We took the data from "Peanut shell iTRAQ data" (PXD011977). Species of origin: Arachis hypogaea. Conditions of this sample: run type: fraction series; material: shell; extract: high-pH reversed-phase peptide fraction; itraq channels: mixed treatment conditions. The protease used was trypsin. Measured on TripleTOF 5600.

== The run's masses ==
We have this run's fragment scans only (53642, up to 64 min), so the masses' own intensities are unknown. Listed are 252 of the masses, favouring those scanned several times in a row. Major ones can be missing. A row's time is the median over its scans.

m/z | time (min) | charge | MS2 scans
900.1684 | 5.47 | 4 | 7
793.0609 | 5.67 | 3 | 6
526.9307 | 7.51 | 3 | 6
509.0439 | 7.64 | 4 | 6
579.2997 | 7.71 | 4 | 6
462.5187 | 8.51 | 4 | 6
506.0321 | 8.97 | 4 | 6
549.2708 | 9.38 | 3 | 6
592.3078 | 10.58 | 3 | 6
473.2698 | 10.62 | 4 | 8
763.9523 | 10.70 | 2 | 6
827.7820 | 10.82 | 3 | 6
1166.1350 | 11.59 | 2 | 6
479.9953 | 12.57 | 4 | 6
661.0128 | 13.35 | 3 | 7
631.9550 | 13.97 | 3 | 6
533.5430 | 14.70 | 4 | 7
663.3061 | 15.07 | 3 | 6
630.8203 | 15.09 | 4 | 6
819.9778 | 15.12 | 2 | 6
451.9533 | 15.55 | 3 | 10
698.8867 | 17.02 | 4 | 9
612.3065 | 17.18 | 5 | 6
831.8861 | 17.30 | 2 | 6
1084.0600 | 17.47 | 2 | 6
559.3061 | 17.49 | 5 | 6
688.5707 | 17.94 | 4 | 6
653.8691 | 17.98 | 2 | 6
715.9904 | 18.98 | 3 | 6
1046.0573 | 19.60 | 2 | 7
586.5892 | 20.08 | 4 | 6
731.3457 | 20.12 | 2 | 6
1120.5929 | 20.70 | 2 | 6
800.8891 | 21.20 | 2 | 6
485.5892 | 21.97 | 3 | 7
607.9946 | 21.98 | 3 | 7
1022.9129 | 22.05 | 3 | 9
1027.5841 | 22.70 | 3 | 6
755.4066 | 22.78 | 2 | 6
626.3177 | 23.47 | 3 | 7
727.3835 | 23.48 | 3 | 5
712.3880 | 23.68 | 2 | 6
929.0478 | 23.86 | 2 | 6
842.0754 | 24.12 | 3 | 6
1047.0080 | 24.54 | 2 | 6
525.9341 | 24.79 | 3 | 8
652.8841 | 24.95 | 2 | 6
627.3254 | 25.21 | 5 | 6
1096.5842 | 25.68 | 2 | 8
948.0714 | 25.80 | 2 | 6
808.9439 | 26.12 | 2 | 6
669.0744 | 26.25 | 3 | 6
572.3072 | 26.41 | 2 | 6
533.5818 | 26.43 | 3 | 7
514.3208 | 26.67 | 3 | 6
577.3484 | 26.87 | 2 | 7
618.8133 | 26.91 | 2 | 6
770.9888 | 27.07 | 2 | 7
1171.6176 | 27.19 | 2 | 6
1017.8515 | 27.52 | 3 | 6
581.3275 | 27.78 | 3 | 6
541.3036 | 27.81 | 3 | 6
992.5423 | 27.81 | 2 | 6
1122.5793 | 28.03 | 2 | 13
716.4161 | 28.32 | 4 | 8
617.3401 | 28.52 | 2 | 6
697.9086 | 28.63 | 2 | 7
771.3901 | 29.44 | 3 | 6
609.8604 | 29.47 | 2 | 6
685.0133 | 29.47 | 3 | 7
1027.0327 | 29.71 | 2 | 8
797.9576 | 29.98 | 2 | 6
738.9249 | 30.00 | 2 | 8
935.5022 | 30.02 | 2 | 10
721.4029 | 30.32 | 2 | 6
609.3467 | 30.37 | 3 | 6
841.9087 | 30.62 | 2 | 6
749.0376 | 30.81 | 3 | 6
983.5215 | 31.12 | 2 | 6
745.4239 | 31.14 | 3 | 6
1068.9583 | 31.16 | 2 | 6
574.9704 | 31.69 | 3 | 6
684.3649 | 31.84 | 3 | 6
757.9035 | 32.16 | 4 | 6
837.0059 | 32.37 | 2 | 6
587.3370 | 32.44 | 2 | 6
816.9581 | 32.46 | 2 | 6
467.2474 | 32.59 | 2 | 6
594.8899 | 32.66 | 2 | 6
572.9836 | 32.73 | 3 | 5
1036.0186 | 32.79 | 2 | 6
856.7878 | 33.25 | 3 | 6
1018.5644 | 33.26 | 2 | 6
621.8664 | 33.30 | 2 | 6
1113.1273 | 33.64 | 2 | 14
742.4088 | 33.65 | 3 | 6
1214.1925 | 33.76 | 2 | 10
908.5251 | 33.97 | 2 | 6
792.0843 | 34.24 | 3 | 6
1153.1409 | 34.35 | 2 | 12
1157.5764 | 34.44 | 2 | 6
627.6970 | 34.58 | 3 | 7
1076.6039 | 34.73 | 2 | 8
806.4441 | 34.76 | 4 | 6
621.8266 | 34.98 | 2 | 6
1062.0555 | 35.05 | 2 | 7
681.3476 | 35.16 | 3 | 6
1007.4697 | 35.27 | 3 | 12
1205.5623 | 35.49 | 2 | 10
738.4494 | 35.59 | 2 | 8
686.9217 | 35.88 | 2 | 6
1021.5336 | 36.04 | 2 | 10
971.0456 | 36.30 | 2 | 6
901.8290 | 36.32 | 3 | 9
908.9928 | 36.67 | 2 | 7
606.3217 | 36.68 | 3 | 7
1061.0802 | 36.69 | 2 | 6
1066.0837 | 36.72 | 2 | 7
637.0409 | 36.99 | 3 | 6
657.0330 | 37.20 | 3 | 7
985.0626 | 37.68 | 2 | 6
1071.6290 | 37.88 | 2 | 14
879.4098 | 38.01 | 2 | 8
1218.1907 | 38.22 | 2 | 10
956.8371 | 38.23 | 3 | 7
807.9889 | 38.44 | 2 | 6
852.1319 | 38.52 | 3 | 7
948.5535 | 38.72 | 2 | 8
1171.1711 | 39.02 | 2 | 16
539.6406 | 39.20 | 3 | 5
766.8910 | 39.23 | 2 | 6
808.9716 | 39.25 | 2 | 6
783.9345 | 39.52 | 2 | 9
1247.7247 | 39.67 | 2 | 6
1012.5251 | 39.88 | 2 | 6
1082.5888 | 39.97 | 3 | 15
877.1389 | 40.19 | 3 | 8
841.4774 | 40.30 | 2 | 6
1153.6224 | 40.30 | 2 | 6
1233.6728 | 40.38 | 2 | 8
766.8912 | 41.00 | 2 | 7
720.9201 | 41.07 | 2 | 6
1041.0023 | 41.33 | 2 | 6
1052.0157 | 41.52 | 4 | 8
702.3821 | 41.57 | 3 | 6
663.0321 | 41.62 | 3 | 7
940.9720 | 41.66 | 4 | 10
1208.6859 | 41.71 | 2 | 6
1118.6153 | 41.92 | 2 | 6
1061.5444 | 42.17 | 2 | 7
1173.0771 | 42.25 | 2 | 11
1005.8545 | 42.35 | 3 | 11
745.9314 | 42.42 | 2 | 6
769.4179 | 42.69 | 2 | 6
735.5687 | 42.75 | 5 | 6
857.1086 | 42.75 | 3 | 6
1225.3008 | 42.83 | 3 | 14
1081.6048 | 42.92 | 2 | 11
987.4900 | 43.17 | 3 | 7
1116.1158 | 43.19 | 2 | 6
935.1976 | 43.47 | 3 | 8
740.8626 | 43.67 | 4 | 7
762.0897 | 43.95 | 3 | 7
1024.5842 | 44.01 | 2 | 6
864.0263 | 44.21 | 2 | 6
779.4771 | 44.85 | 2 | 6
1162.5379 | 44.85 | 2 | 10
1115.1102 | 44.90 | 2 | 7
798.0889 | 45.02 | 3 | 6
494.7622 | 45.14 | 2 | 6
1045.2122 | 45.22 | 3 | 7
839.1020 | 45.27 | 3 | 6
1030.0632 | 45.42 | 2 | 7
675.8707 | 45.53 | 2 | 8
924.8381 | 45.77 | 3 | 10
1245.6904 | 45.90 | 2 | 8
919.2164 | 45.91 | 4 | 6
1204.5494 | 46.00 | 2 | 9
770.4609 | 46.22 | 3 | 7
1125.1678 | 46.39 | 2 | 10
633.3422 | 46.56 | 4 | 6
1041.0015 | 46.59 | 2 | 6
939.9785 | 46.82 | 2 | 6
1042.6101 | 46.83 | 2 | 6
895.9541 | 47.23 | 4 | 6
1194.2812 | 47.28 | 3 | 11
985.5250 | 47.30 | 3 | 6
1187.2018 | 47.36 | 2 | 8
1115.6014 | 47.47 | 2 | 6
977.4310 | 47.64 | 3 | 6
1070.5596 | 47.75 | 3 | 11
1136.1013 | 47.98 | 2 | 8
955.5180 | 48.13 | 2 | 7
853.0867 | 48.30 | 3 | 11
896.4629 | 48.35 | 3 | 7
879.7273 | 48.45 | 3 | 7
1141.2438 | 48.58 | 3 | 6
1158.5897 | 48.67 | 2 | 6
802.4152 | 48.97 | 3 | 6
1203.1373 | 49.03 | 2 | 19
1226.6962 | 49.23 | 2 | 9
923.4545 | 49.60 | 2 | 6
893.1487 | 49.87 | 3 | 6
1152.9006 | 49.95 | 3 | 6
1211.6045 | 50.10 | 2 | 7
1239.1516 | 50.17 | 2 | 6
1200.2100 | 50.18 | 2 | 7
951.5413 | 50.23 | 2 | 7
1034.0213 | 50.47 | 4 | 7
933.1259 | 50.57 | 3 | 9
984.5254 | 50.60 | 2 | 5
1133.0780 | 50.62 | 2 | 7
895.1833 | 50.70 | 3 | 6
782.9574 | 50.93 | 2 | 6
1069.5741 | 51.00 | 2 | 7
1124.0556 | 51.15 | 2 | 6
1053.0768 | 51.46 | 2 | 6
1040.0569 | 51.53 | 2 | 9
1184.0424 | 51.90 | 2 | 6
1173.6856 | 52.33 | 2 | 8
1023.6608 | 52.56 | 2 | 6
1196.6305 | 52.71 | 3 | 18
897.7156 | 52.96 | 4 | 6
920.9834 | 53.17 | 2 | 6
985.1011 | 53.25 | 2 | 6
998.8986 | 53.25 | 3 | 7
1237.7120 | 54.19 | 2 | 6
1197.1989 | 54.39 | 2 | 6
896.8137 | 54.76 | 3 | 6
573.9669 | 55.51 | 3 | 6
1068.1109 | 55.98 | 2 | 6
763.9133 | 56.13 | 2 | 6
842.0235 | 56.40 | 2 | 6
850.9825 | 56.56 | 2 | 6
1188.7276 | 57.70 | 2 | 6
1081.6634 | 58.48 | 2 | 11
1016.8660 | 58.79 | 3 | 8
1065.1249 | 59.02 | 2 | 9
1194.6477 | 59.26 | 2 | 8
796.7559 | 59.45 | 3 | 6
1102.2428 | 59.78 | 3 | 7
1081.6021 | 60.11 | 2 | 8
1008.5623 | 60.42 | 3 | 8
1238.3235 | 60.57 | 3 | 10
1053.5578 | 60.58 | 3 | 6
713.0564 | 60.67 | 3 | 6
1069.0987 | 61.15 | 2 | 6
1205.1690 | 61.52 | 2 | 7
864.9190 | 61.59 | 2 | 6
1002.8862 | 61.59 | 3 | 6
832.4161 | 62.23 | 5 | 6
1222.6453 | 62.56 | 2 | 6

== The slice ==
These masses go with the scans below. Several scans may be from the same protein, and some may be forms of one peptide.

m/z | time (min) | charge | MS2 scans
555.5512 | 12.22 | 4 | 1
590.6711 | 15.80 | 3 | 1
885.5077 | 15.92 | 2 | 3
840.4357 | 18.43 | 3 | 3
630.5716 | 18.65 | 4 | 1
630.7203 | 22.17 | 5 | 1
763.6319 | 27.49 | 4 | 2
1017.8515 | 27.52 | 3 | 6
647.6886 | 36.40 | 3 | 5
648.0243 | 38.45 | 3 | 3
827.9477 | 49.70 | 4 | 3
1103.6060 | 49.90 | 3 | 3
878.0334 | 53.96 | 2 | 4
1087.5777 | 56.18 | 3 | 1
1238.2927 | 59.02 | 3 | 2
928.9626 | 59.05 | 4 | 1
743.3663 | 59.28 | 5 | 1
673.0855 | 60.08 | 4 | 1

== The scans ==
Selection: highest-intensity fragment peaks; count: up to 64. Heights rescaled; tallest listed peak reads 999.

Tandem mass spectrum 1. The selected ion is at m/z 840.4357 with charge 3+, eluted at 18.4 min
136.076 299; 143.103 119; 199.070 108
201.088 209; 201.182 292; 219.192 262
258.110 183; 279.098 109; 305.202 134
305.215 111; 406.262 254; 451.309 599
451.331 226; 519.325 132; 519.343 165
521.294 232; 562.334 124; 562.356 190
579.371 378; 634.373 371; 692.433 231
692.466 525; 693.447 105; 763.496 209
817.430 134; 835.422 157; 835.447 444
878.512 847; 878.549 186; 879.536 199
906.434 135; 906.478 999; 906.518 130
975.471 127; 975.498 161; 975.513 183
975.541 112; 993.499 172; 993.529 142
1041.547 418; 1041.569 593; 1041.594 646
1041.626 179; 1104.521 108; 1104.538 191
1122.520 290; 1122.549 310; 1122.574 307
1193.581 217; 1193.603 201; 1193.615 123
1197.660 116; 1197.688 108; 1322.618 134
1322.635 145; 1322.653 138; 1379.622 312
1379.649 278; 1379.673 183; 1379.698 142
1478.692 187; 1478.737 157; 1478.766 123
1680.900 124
Candidate: [iTRAQ8plex]-TIDSNASEAEGVYN[Deamidated]ALQK[iTRAQ8plex] (confidence 0.99)
From: Uncharacterized protein (Ahy_A04g017076, A0A445D9V9)
Marked peaks: b6 (906.478), y5 (878.512), y6 (1041.594), y1 (451.309), y3 (692.466), b5 (835.447), y2 (579.371), b3 (634.373), b8 (1122.549), Y immonium (136.076), b11 (1379.649), b1 (406.262), y6++ (521.294), y4 (763.496), internal EA (201.088), b9 (1193.603), b8-H2O (1104.538), y2-NH3 (562.356), internal AEG (258.110), b2 (519.343), b7-H2O (975.498), b12 (1478.737), b10 (1322.635), b7 (993.529), b5-H2O (817.430), internal YN[Deamidated] (279.098), y8 (1197.688)

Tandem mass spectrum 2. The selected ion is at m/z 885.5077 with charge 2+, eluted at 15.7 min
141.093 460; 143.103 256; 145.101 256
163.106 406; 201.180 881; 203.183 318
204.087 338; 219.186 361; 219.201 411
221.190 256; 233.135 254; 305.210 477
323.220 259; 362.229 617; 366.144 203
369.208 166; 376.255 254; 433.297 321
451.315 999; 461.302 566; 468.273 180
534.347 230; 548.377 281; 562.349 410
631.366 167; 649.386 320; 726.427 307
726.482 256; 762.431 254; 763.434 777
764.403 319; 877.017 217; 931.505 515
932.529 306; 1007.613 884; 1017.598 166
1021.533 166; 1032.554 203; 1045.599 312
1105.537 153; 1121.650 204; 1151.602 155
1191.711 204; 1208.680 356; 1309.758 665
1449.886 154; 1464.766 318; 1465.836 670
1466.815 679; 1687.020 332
Candidate: [iTRAQ8plex]-GVTSNPAIFQK[iTRAQ8plex] (confidence 0.99)
From: Uncharacterized protein (Ahy_A04g017076, A0A445D9V9)
Marked peaks: y1 (451.315), y6 (1007.613), b5 (763.434), y9 (1309.758), b1 (362.229), b2 (461.302), b7 (931.505), intact tag (305.210), b3 (562.349), y8 (1208.680), a2 (433.297), b4 (649.386), y3 (726.427), a3 (534.347), precursor-NH3++ (877.017), y7 (1121.650), b4-H2O (631.366)

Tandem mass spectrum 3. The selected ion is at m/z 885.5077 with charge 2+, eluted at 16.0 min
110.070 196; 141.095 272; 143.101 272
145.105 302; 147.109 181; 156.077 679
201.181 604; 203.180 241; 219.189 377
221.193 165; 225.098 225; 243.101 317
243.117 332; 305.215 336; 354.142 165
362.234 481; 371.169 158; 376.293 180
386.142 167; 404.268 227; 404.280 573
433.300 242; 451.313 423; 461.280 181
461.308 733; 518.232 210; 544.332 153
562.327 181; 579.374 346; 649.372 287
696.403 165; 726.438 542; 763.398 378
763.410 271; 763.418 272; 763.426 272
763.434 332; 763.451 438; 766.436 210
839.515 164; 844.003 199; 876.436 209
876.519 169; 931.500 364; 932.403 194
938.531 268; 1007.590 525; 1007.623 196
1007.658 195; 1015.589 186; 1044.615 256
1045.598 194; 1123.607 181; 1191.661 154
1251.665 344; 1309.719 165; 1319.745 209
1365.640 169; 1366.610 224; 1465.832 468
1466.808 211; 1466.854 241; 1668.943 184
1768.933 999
The same precursor as scan 2 and at about the same time. Recurring here: that scan's b1, b2, b4, b5, b7, y1, y3 and y6.
Candidate: [iTRAQ8plex]-GVTSNPAIFQK[iTRAQ8plex] (confidence 0.99)
From: Uncharacterized protein (Ahy_A04g017076, A0A445D9V9)
Marked peaks: b2 (461.308), y3 (726.438), b1 (362.234), y1 (451.313), b7 (931.500), y2 (579.374), b4 (649.372), b5 (763.426), b8 (1044.615), a2 (433.300), b10 (1319.745), y6 (1007.623), precursor-H2O++ (876.519), y10-NH3++ (696.403), y9 (1309.719), y4 (839.515), b9 (1191.661), b3-H2O (544.332)

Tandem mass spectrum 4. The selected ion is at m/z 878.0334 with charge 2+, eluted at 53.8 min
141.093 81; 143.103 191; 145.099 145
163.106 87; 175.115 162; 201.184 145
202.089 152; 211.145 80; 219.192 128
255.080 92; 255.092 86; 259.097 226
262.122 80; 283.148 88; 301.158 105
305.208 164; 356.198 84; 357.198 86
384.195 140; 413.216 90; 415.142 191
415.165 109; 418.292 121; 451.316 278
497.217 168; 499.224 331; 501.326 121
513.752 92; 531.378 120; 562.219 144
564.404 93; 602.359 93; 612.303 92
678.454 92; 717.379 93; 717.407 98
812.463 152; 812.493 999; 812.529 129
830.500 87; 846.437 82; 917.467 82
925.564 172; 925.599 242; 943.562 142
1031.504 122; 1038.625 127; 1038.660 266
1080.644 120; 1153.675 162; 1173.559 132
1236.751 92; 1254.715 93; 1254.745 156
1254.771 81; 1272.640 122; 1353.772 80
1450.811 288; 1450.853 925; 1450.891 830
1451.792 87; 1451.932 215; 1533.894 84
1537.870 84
Candidate: [iTRAQ8plex]-PVTDLLPLIASGVR (confidence 0.85)
From: Uncharacterized protein (Ahy_A04g017076, A0A445D9V9)
Marked peaks: y8 (812.493), y10 (1038.660), y9 (925.599), b6-H2O (925.564), intact tag (305.208), y1 (175.115), y11 (1153.675), y12 (1254.745), b5-H2O (812.463), b6 (943.562), b2 (501.326), b4 (717.407), y6 (602.359), y12-H2O (1236.751), b5 (830.500)

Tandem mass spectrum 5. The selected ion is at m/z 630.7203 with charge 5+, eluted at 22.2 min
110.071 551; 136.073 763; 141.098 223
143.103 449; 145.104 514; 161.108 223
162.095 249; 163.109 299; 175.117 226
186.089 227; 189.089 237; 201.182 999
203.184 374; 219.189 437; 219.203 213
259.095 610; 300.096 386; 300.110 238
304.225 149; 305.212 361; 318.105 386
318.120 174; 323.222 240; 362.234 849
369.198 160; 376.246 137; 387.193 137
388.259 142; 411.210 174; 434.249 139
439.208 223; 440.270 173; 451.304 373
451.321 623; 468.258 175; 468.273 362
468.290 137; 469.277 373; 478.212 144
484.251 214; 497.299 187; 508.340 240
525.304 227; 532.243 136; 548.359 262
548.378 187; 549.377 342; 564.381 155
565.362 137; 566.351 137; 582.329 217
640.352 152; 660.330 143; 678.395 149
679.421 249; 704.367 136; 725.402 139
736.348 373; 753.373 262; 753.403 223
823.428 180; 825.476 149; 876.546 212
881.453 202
Candidate: [iTRAQ8plex]-GYGGNAGSNAQAPSIADPGHFPTLGGK[iTRAQ8plex] (confidence 0.90)
From: Hyaluronan/mRNA-binding protein domain-containing protein (Ahy_A09g045974, A0A445BNJ1)
Marked peaks: b1 (362.234), Y immonium (136.073), y1 (451.321), H immonium (110.071), b5-NH3 (736.348), intact tag (305.212), b5 (753.373), y2 (508.340), b2 (525.304), internal PGHF (439.208), b3 (582.329), y6 (876.546), b7 (881.453), a2 (497.299), y3 (565.362)

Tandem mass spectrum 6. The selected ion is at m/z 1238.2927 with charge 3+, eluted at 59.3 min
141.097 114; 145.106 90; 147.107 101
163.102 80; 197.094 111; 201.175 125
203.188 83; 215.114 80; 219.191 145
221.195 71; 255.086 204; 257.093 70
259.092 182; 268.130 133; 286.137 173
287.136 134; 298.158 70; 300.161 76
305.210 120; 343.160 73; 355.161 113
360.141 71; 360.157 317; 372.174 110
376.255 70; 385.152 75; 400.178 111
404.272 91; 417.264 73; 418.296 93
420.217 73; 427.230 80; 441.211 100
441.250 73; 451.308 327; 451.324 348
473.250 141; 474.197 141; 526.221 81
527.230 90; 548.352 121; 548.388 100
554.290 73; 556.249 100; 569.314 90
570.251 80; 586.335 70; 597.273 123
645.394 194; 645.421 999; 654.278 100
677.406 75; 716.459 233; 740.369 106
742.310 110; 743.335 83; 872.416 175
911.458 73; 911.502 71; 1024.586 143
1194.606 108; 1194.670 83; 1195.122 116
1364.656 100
Candidate: [Acetyl]-ATANPFDLLGDDAEDPSQQLAAAEAMAAAVAPPK[iTRAQ8plex] (confidence 0.60)
From: Hyaluronan/mRNA-binding protein domain-containing protein (Ahy_A09g045974, A0A445BNJ1), if the peptide is right
Marked peaks: y3 (645.421), y1 (451.324), internal PFD (360.157), y4 (716.459), b8 (872.416), b3 (286.137), internal NPFD (474.197), internal TAN (287.136), b3-H2O (268.130), intact tag (305.210), b2-H2O (197.094), b4 (400.178), b7-NH3 (742.310), y25++ (1364.656), internal PSQQL (554.290), internal AAAE (343.160)

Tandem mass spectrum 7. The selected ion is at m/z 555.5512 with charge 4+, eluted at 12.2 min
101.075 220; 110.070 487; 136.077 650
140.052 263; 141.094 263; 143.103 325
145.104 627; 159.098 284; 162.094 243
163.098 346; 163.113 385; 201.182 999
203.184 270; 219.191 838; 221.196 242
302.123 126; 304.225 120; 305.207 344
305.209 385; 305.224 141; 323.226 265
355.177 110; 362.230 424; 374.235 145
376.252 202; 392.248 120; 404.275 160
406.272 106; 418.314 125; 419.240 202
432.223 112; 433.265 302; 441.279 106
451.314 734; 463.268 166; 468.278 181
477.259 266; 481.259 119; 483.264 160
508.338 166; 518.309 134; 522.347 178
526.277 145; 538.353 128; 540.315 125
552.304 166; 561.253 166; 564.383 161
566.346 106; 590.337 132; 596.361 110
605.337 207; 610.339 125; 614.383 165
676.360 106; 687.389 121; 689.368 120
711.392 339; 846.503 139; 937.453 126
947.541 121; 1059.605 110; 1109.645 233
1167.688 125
Candidate: not identified

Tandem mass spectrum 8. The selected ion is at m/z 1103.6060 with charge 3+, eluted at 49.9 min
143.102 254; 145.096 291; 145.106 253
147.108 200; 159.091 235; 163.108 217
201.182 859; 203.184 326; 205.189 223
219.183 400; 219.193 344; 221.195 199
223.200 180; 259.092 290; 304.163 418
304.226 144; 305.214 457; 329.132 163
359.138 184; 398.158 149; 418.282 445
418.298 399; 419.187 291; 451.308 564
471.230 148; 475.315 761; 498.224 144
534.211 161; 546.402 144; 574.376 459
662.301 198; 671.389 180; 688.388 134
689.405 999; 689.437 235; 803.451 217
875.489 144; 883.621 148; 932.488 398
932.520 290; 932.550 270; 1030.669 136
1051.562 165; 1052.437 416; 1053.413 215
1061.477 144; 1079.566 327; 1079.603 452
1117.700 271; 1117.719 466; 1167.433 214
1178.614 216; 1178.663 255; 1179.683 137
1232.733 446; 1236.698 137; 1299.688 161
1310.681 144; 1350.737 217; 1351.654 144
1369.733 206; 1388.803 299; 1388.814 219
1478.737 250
Candidate: [iTRAQ8plex]-LGVDWGFVGDQLEAEGVDSFK[iTRAQ8plex]K[iTRAQ8plex] (confidence 0.99)
From: Uncharacterized protein (Ahy_A04g017076, A0A445D9V9)
Marked peaks: b4 (689.405), b2 (475.315), y1 (451.308), y4 (1117.719), b3 (574.376), y5 (1232.733), internal GFV (304.163), b1 (418.298), b7 (1079.566), internal FVGD (419.187), b6 (932.520), b8 (1178.663), b11 (1478.737), W immonium (159.091), y7 (1388.814), b4-H2O (671.389), y2 (883.621), a3 (546.402), y18++ (1310.681), b5 (875.489), y3 (1030.669)

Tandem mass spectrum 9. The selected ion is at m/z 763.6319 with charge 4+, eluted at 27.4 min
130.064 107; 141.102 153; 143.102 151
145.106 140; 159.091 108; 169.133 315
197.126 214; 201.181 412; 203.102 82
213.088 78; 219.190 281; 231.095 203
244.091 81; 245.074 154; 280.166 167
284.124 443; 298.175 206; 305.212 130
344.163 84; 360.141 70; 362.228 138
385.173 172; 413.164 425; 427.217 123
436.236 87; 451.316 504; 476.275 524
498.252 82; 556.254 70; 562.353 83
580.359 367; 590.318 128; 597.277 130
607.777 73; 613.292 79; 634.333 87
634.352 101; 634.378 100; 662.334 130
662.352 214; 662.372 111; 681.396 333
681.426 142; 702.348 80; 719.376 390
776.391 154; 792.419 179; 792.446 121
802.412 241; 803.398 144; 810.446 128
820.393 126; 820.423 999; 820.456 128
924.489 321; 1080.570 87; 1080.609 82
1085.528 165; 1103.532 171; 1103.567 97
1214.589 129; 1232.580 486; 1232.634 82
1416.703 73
Candidate: [iTRAQ8plex]-GNWGTPADEIAPVTEEGVNETEK[iTRAQ8plex] (confidence 0.99)
From: Hyaluronan/mRNA-binding protein domain-containing protein (Ahy_A09g045974, A0A445BNJ1)
Marked peaks: b5 (820.423), b2 (476.275), y1 (451.316), b9 (1232.580), internal PAD (284.124), internal PADE (413.164), b4 (719.376), y2 (580.359), y5 (924.489), internal PV-CO (169.133), b5-H2O (802.412), internal PV (197.126), b3 (662.352), internal PVT (298.175), internal TE (231.095), internal TPAD (385.173), b8 (1103.532), internal PVT-H2O (280.166), b8-H2O (1085.528), internal DE (245.074), b5-NH3 (803.398), b1 (362.228), intact tag (305.212), y4 (810.446), internal PVTE (427.217), y4-H2O (792.446), W immonium (159.091), a3 (634.352), y7 (1080.570), y2-H2O (562.353), internal TE-CO (203.102), internal NE (244.091), b4-NH3 (702.348), internal TE-H2O (213.088), b11 (1416.703), internal TEE (360.141)

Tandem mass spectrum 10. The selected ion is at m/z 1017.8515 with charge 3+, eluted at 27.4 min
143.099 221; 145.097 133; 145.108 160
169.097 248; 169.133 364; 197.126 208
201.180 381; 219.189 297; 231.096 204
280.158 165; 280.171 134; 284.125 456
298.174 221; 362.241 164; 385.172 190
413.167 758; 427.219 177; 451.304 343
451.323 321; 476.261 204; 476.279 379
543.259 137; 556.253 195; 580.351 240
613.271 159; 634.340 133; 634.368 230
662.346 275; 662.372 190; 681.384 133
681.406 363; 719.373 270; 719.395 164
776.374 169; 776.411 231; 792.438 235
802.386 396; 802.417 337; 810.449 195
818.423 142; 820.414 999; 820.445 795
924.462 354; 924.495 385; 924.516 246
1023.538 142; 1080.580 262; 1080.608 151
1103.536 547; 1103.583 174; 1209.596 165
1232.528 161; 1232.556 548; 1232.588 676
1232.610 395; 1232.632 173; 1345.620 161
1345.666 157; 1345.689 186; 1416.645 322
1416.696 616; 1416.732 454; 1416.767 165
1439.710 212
The same neutral mass as scan 9, at another charge and at about the same time. Shared peaks include scan 9's b8, b9, b11, y1, y2, y4, y5 and y7.
Candidate: [iTRAQ8plex]-GNWGTPADEIAPVTEEGVNETEK[iTRAQ8plex] (confidence 0.99)
From: Hyaluronan/mRNA-binding protein domain-containing protein (Ahy_A09g045974, A0A445BNJ1)
Marked peaks: b5 (820.414), internal PADE (413.167), b9 (1232.588), b11 (1416.696), b8 (1103.536), internal PAD (284.125), y5 (924.495), b2 (476.279), y3 (681.406), b5-H2O (802.417), y1 (451.323), b3 (662.346), b4 (719.373), y7 (1080.580), y2 (580.351), y4-H2O (792.438), a3 (634.368), internal PVT (298.174), y10 (1439.710), y4 (810.449), internal TPAD (385.172), internal PVTE (427.219), b1 (362.241), b10 (1345.666), y12++ (818.423)

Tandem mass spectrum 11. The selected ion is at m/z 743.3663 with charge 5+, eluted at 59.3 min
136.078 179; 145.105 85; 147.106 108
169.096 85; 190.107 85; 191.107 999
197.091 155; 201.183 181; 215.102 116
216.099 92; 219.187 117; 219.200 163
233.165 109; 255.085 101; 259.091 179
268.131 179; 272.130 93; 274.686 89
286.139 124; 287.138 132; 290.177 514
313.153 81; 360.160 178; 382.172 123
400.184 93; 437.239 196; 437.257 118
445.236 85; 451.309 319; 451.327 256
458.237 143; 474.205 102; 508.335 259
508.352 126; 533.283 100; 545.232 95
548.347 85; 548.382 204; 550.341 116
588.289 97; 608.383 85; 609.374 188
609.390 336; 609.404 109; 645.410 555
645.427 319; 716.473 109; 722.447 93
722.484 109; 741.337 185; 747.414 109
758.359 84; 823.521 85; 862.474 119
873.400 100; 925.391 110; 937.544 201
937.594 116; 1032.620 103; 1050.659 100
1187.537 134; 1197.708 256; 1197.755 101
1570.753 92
Candidate: [Acetyl]-ATANPFDLLGDDAEDPSQQLAAAEAMAAAVAPPK[iTRAQ8plex] (confidence 0.60)
From: Hyaluronan/mRNA-binding protein domain-containing protein (Ahy_A09g045974, A0A445BNJ1), if the peptide is right
Marked peaks: y3 (645.427), y1 (451.327), b3-H2O (268.131), b2-H2O (197.091), b3 (286.139), b4-H2O (382.172), b2 (215.102), y4 (716.473), b4 (400.184), y2++ (274.686)

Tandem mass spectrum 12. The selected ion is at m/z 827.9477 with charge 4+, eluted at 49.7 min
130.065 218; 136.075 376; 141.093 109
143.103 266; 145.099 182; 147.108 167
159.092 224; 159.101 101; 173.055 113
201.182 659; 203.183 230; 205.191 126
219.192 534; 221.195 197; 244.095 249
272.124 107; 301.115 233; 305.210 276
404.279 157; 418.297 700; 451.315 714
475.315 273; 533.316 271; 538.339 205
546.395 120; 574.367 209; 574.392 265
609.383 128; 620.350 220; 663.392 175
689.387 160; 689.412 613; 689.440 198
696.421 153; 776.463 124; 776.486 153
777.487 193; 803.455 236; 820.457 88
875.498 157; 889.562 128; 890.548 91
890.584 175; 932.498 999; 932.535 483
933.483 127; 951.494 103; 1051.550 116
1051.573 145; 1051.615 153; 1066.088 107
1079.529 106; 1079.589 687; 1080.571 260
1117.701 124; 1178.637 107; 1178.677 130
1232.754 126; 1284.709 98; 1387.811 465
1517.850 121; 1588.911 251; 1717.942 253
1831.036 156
Same neutral mass as scan 8, in a different charge state and at about the same time. The peaks in common include scan 8's b4, b5, b6, b7, b8, y1, y4 and y5.
Candidate: [iTRAQ8plex]-LGVDWGFVGDQLEAEGVDSFK[iTRAQ8plex]K[iTRAQ8plex] (confidence 0.99)
From: Uncharacterized protein (Ahy_A04g017076, A0A445D9V9)
Marked peaks: b6 (932.498), y1 (451.315), b1 (418.297), b7 (1079.589), b4 (689.412), intact tag (305.210), b2 (475.315), b3 (574.392), y10 (1717.942), y9 (1588.911), internal GDQ (301.115), W immonium (159.092), b5 (875.498), y11 (1831.036), y5 (1232.754), y4 (1117.701), y8 (1517.850), a3 (546.395), internal GVD (272.124), b8 (1178.637), y14++ (1066.088)

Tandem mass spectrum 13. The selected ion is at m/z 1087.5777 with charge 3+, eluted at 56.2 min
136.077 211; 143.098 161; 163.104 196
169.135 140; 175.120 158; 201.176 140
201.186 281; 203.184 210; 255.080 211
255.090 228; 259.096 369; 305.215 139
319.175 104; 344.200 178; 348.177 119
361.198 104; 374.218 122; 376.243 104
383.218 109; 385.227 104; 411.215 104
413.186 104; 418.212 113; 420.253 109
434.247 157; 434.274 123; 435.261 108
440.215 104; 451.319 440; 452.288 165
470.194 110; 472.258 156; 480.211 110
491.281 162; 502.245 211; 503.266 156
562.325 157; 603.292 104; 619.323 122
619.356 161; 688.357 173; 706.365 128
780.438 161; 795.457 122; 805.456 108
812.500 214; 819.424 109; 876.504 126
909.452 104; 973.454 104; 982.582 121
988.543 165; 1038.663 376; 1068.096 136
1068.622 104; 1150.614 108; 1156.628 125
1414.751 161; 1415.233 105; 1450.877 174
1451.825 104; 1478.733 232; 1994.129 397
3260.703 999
Against scan 4, this peptide measures about 1505.66 Da heavier. Recurring here: that scan's y1, y8 and y10.
Candidate: [iTRAQ8plex]-EGQSPWYDNLC[Carbamidomethyl]RPVTDLLPLIASGVR (confidence 0.90)
From: Uncharacterized protein (Ahy_A04g017076, A0A445D9V9)
Marked peaks: precursor (3260.703), y18 (1994.129), y10 (1038.663), y8 (812.500), Y immonium (136.077), y14 (1450.877), b4-H2O (688.357), y18-H2O++ (988.543), b2 (491.281), y12-NH3++ (619.356), y1 (175.120), b1 (434.247), y5-NH3 (472.258), intact tag (305.215), b4 (706.365), y8-NH3 (795.457), b3 (619.323)

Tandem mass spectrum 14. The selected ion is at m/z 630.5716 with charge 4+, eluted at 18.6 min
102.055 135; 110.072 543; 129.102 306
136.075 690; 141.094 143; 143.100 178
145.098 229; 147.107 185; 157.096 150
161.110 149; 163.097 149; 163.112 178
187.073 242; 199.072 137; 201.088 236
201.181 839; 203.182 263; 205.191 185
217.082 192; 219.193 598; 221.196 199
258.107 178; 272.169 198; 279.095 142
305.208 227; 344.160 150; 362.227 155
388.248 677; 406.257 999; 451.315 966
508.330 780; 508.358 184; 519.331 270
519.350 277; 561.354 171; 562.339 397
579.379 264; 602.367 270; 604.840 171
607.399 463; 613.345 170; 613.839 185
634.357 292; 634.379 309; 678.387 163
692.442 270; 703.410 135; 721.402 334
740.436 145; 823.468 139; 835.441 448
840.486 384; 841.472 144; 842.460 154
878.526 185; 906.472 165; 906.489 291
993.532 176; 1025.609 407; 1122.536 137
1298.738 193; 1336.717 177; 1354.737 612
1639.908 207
The same neutral mass as scan 1, at another charge and at about the same time. Recurring here: that scan's b3, b5, b6, b7, b8, y1, y2 and y5.
Candidate: [iTRAQ8plex]-TIDSNASEAEGVYN[Deamidated]ALQK[iTRAQ8plex] (confidence 0.90)
From: Uncharacterized protein (Ahy_A04g017076, A0A445D9V9)
Marked peaks: b1 (406.257), y1 (451.315), Y immonium (136.075), b5 (835.441), y2-NH3 (562.339), b4 (721.402), b3 (634.379), b6 (906.489), b2 (519.350), y2 (579.379), y5 (878.526), internal AEG (258.107), b7 (993.532), b8 (1122.536), E immonium (102.055)

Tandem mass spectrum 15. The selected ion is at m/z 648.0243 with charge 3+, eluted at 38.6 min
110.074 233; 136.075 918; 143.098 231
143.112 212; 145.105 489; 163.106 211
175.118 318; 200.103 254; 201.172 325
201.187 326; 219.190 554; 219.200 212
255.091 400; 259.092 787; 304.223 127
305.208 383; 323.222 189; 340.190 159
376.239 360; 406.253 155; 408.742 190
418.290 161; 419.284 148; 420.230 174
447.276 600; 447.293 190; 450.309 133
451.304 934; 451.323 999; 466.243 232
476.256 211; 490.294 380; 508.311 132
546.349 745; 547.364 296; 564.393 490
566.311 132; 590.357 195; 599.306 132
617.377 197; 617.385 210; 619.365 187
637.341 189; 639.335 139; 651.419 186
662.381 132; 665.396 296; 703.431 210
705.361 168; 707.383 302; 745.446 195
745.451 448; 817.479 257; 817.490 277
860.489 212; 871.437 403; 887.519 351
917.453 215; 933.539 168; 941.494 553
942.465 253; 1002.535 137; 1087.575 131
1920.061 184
Candidate: [iTRAQ8plex]-AAVAQAALAYQLYQR via the M+1 peak (confidence 0.60); alternatively [iTRAQ8plex]-AAVAQAALAYQ[Deamidated]LYQR (confidence 0.20)
From: Uncharacterized protein (Ahy_A04g017076, A0A445D9V9), if the peptide is right
Marked peaks (first sequence): Y immonium (136.075), b3 (546.349), y7 (941.494), b5 (745.451), b7 (887.519), y1 (175.118), y5 (707.383), y3 (466.243), b4 (617.385), b2 (447.293)

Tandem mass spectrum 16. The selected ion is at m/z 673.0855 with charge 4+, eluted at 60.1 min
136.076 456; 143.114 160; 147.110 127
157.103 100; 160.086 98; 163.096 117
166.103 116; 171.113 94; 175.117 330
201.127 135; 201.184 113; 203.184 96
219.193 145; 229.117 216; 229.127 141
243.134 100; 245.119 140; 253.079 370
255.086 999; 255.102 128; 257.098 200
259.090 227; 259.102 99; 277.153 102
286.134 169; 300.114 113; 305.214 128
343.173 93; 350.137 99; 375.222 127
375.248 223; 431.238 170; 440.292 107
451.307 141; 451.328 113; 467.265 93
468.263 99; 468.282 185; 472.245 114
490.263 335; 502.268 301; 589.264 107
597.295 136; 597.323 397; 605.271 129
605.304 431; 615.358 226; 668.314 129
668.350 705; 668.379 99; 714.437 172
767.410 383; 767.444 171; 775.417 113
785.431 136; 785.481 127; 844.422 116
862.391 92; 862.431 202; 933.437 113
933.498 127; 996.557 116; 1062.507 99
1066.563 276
Candidate: [iTRAQ8plex]-YEAVIDAYLDGLEASGLN[Deamidated]DLSR (confidence 0.70)
From: Uncharacterized protein (Ahy_A04g017076, A0A445D9V9), if the peptide is right
Marked peaks: b3 (668.350), Y immonium (136.076), b2 (597.323), b4 (767.410), y4 (490.263), y1 (175.117), b7 (1066.563), y8 (862.431), b1 (468.282), intact tag (305.214), y8-H2O (844.422), y4-H2O (472.245), internal DAY (350.137), y10 (1062.507)

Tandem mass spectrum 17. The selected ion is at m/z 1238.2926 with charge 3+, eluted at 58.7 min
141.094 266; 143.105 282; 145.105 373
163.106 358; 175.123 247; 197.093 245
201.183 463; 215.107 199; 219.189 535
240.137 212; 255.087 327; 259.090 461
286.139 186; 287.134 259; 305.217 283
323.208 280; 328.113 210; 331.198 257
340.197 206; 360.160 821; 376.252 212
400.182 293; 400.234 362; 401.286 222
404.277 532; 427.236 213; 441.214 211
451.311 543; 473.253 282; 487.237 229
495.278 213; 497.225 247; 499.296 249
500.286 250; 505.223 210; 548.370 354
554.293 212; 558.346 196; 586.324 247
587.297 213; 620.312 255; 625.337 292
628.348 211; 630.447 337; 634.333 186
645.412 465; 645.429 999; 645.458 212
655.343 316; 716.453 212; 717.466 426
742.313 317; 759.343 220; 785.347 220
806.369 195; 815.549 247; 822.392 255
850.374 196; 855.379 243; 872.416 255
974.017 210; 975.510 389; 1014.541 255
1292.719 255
Candidate: [Acetyl]-ATANPFDLLGDDAEDPSQQLAAAEAMAAAVAPPK[iTRAQ8plex] (confidence 0.90)
From: Hyaluronan/mRNA-binding protein domain-containing protein (Ahy_A09g045974, A0A445BNJ1)
Marked peaks: y3 (645.429), y1 (451.311), y2 (548.370), b7-NH3 (742.313), b4 (400.182), internal TAN (287.134), b8 (872.416), internal PFDLL (586.324), b2-H2O (197.093), b8-NH3 (855.379), b7 (759.343), internal PSQQL (554.293), y4 (716.453), b2 (215.107), b3 (286.139)

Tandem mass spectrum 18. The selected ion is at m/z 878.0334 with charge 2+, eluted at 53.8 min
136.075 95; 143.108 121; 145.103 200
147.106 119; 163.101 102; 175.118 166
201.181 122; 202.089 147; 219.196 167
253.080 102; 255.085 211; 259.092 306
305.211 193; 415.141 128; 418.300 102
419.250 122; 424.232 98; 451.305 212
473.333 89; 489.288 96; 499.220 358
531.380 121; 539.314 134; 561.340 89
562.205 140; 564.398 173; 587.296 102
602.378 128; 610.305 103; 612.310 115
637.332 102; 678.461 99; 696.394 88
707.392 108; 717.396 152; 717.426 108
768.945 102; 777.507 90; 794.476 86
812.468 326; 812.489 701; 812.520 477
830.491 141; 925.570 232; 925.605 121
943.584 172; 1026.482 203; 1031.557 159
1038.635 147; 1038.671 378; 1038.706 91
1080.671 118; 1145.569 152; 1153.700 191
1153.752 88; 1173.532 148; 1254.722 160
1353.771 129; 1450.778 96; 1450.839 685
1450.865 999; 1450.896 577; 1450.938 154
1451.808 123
Same precursor as scan 4 and at about the same time. Shared peaks include that scan's b4, b5, b6, y1, y8, y10 and y12.
Candidate: [iTRAQ8plex]-PVTDLLPLIASGVR (confidence 0.99)
From: Uncharacterized protein (Ahy_A04g017076, A0A445D9V9)
Marked peaks: y8 (812.489), y10 (1038.671), b5-H2O (812.468), y9 (925.570), intact tag (305.211), b8 (1153.700), b6 (943.584), y1 (175.118), y12 (1254.722), b4 (717.396), b5 (830.491), internal PLIASG (539.314), y13 (1353.771), b3 (602.378), a2 (473.333), y8-H2O (794.476)

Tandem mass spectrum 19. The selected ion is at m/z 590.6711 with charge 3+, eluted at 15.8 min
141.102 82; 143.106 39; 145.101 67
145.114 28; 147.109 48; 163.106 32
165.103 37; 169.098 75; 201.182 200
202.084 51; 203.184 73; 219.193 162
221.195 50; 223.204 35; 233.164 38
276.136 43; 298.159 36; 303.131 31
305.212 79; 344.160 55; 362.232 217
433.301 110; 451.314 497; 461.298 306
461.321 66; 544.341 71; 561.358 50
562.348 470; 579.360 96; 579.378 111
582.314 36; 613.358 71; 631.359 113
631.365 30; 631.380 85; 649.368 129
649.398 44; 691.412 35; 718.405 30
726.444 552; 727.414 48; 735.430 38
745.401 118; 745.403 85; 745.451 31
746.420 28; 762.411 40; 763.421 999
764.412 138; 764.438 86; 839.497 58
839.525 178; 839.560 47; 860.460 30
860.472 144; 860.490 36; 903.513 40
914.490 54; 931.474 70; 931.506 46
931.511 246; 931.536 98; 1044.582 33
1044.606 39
Same neutral mass as scan 2, at another charge and at about the same time. Recurring here: that scan's b1, b2, b3, b5, b7, y1 and y3.
Candidate: [iTRAQ8plex]-GVTSNPAIFQK[iTRAQ8plex] (confidence 0.99)
From: Uncharacterized protein (Ahy_A04g017076, A0A445D9V9)
Marked peaks: b5 (763.421), y3 (726.444), y1 (451.314), b3 (562.348), b2 (461.298), b7 (931.511), b1 (362.232), y4 (839.525), b6 (860.472), y2 (579.378), a2 (433.301), b5-H2O (745.403), internal PA-CO (141.102), intact tag (305.212), internal PA (169.098), b3-H2O (544.341), b7-NH3 (914.490), a7 (903.513), b8 (1044.606), a5 (735.430), b4-H2O (631.365)

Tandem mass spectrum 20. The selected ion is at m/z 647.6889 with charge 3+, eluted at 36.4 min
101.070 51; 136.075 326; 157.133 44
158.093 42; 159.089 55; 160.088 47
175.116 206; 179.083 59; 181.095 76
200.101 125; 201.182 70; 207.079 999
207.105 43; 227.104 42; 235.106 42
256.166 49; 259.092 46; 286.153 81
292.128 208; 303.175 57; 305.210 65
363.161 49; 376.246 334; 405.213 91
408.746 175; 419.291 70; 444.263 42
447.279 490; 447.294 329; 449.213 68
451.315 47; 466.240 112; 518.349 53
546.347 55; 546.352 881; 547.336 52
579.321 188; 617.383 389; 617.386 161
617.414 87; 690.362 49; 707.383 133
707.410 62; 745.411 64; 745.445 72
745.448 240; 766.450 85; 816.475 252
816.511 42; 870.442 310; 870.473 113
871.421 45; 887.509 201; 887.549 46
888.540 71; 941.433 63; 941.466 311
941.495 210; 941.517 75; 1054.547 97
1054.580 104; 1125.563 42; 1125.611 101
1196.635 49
Candidate: [iTRAQ8plex]-AAVAQAALAYQLYQR (confidence 0.99)
From: Uncharacterized protein (Ahy_A04g017076, A0A445D9V9)
Marked peaks: b3 (546.352), b1 (376.246), b2 (447.294), Y immonium (136.075), y6 (870.442), b6 (816.475), b5 (745.448), y7 (941.495), internal YQ (292.128), y1 (175.116), b7 (887.509), y4 (579.321), b4 (617.386), y5 (707.383), internal AQ (200.101), y3 (466.240), y8 (1054.580), y9 (1125.611), internal YQL (405.213), y2-NH3 (286.153), a2 (419.291), y3-NH3 (449.213), intact tag (305.210), y2 (303.175), a3 (518.349), Q immonium (101.070), internal AAL (256.166), y5-NH3 (690.362), y10 (1196.635), y1-NH3 (158.093), internal AY (235.106)

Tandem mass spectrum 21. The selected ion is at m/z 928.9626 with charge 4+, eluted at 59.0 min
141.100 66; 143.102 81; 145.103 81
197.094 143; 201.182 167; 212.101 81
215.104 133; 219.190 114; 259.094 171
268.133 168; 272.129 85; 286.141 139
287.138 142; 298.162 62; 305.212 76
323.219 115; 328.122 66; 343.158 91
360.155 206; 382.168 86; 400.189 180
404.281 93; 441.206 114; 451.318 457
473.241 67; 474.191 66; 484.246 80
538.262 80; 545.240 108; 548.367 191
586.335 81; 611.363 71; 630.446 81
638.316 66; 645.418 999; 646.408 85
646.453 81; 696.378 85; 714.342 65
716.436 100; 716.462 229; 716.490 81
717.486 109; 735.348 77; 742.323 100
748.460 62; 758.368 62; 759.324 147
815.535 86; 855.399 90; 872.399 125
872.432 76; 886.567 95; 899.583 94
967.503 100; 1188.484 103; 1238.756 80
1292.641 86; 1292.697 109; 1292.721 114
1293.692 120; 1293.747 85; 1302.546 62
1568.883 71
The same neutral mass as scan 17, in a different charge state and at about the same time. The peaks in common include that scan's b3, b4, b7, b8, y1, y2, y3 and y4.
Candidate: [Acetyl]-ATANPFDLLGDDAEDPSQQLAAAEAMAAAVAPPK[iTRAQ8plex] (confidence 0.90)
From: Hyaluronan/mRNA-binding protein domain-containing protein (Ahy_A09g045974, A0A445BNJ1)
Marked peaks: y3 (645.418), y1 (451.318), y4 (716.462), internal PFD (360.155), y2 (548.367), b4 (400.189), b3-H2O (268.133), b7 (759.324), b2-H2O (197.094), internal TAN (287.138), b3 (286.141), b2 (215.104), b8 (872.399), y3++ (323.219), b9-H2O (967.503), y6 (886.567), b8-NH3 (855.399), b4-H2O (382.168), y5 (815.535), internal NP (212.101), intact tag (305.212), internal PFDL (473.241)

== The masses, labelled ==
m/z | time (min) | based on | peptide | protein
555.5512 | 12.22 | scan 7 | no label | -
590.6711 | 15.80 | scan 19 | [iTRAQ8plex]-GVTSNPAIFQK[iTRAQ8plex] | Uncharacterized protein (A0A445D9V9)
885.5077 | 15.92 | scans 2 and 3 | [iTRAQ8plex]-GVTSNPAIFQK[iTRAQ8plex] | Uncharacterized protein (A0A445D9V9)
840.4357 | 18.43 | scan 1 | [iTRAQ8plex]-TIDSNASEAEGVYN[Deamidated]ALQK[iTRAQ8plex] | Uncharacterized protein (A0A445D9V9)
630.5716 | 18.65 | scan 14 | [iTRAQ8plex]-TIDSNASEAEGVYN[Deamidated]ALQK[iTRAQ8plex] | Uncharacterized protein (A0A445D9V9)
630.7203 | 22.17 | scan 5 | [iTRAQ8plex]-GYGGNAGSNAQAPSIADPGHFPTLGGK[iTRAQ8plex] | Hyaluronan/mRNA-binding protein domain-containing protein (A0A445BNJ1)
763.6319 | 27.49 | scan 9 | [iTRAQ8plex]-GNWGTPADEIAPVTEEGVNETEK[iTRAQ8plex] | Hyaluronan/mRNA-binding protein domain-containing protein (A0A445BNJ1)
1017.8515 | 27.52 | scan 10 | [iTRAQ8plex]-GNWGTPADEIAPVTEEGVNETEK[iTRAQ8plex] | Hyaluronan/mRNA-binding protein domain-containing protein (A0A445BNJ1)
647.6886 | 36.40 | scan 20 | [iTRAQ8plex]-AAVAQAALAYQLYQR | Uncharacterized protein (A0A445D9V9)
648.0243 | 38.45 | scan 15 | [iTRAQ8plex]-AAVAQAALAYQLYQR via the M+1 peak (uncertain) | Uncharacterized protein (A0A445D9V9), if the peptide is right
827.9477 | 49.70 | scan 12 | [iTRAQ8plex]-LGVDWGFVGDQLEAEGVDSFK[iTRAQ8plex]K[iTRAQ8plex] | Uncharacterized protein (A0A445D9V9)
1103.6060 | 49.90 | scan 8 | [iTRAQ8plex]-LGVDWGFVGDQLEAEGVDSFK[iTRAQ8plex]K[iTRAQ8plex] | Uncharacterized protein (A0A445D9V9)
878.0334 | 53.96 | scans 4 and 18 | [iTRAQ8plex]-PVTDLLPLIASGVR | Uncharacterized protein (A0A445D9V9)
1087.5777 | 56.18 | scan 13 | [iTRAQ8plex]-EGQSPWYDNLC[Carbamidomethyl]RPVTDLLPLIASGVR | Uncharacterized protein (A0A445D9V9)
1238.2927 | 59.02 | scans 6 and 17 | [Acetyl]-ATANPFDLLGDDAEDPSQQLAAAEAMAAAVAPPK[iTRAQ8plex] | Hyaluronan/mRNA-binding protein domain-containing protein (A0A445BNJ1)
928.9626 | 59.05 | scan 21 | [Acetyl]-ATANPFDLLGDDAEDPSQQLAAAEAMAAAVAPPK[iTRAQ8plex] | Hyaluronan/mRNA-binding protein domain-containing protein (A0A445BNJ1)
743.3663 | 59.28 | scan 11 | [Acetyl]-ATANPFDLLGDDAEDPSQQLAAAEAMAAAVAPPK[iTRAQ8plex] (uncertain) | Hyaluronan/mRNA-binding protein domain-containing protein (A0A445BNJ1), if the peptide is right
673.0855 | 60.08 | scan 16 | [iTRAQ8plex]-YEAVIDAYLDGLEASGLN[Deamidated]DLSR (uncertain) | Uncharacterized protein (A0A445D9V9), if the peptide is right

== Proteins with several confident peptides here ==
- Scans 1, 2, 3, 4, 8, 12, 13, 14, 18, 19 and 20: 6 peptides of Uncharacterized protein (Ahy_A04g017076, A0A445D9V9). These scans cover residues 83-119, 296-310 and 377-416 of its 436 residues. Scans 15 and 16 may belong here too.
- Scans 5, 9, 10, 17 and 21: 3 peptides of Hyaluronan/mRNA-binding protein domain-containing protein (Ahy_A09g045974, A0A445BNJ1). These scans cover residues 2-35, 182-204 and 339-365 of its 365 residues. Scans 6 and 11 may belong here too.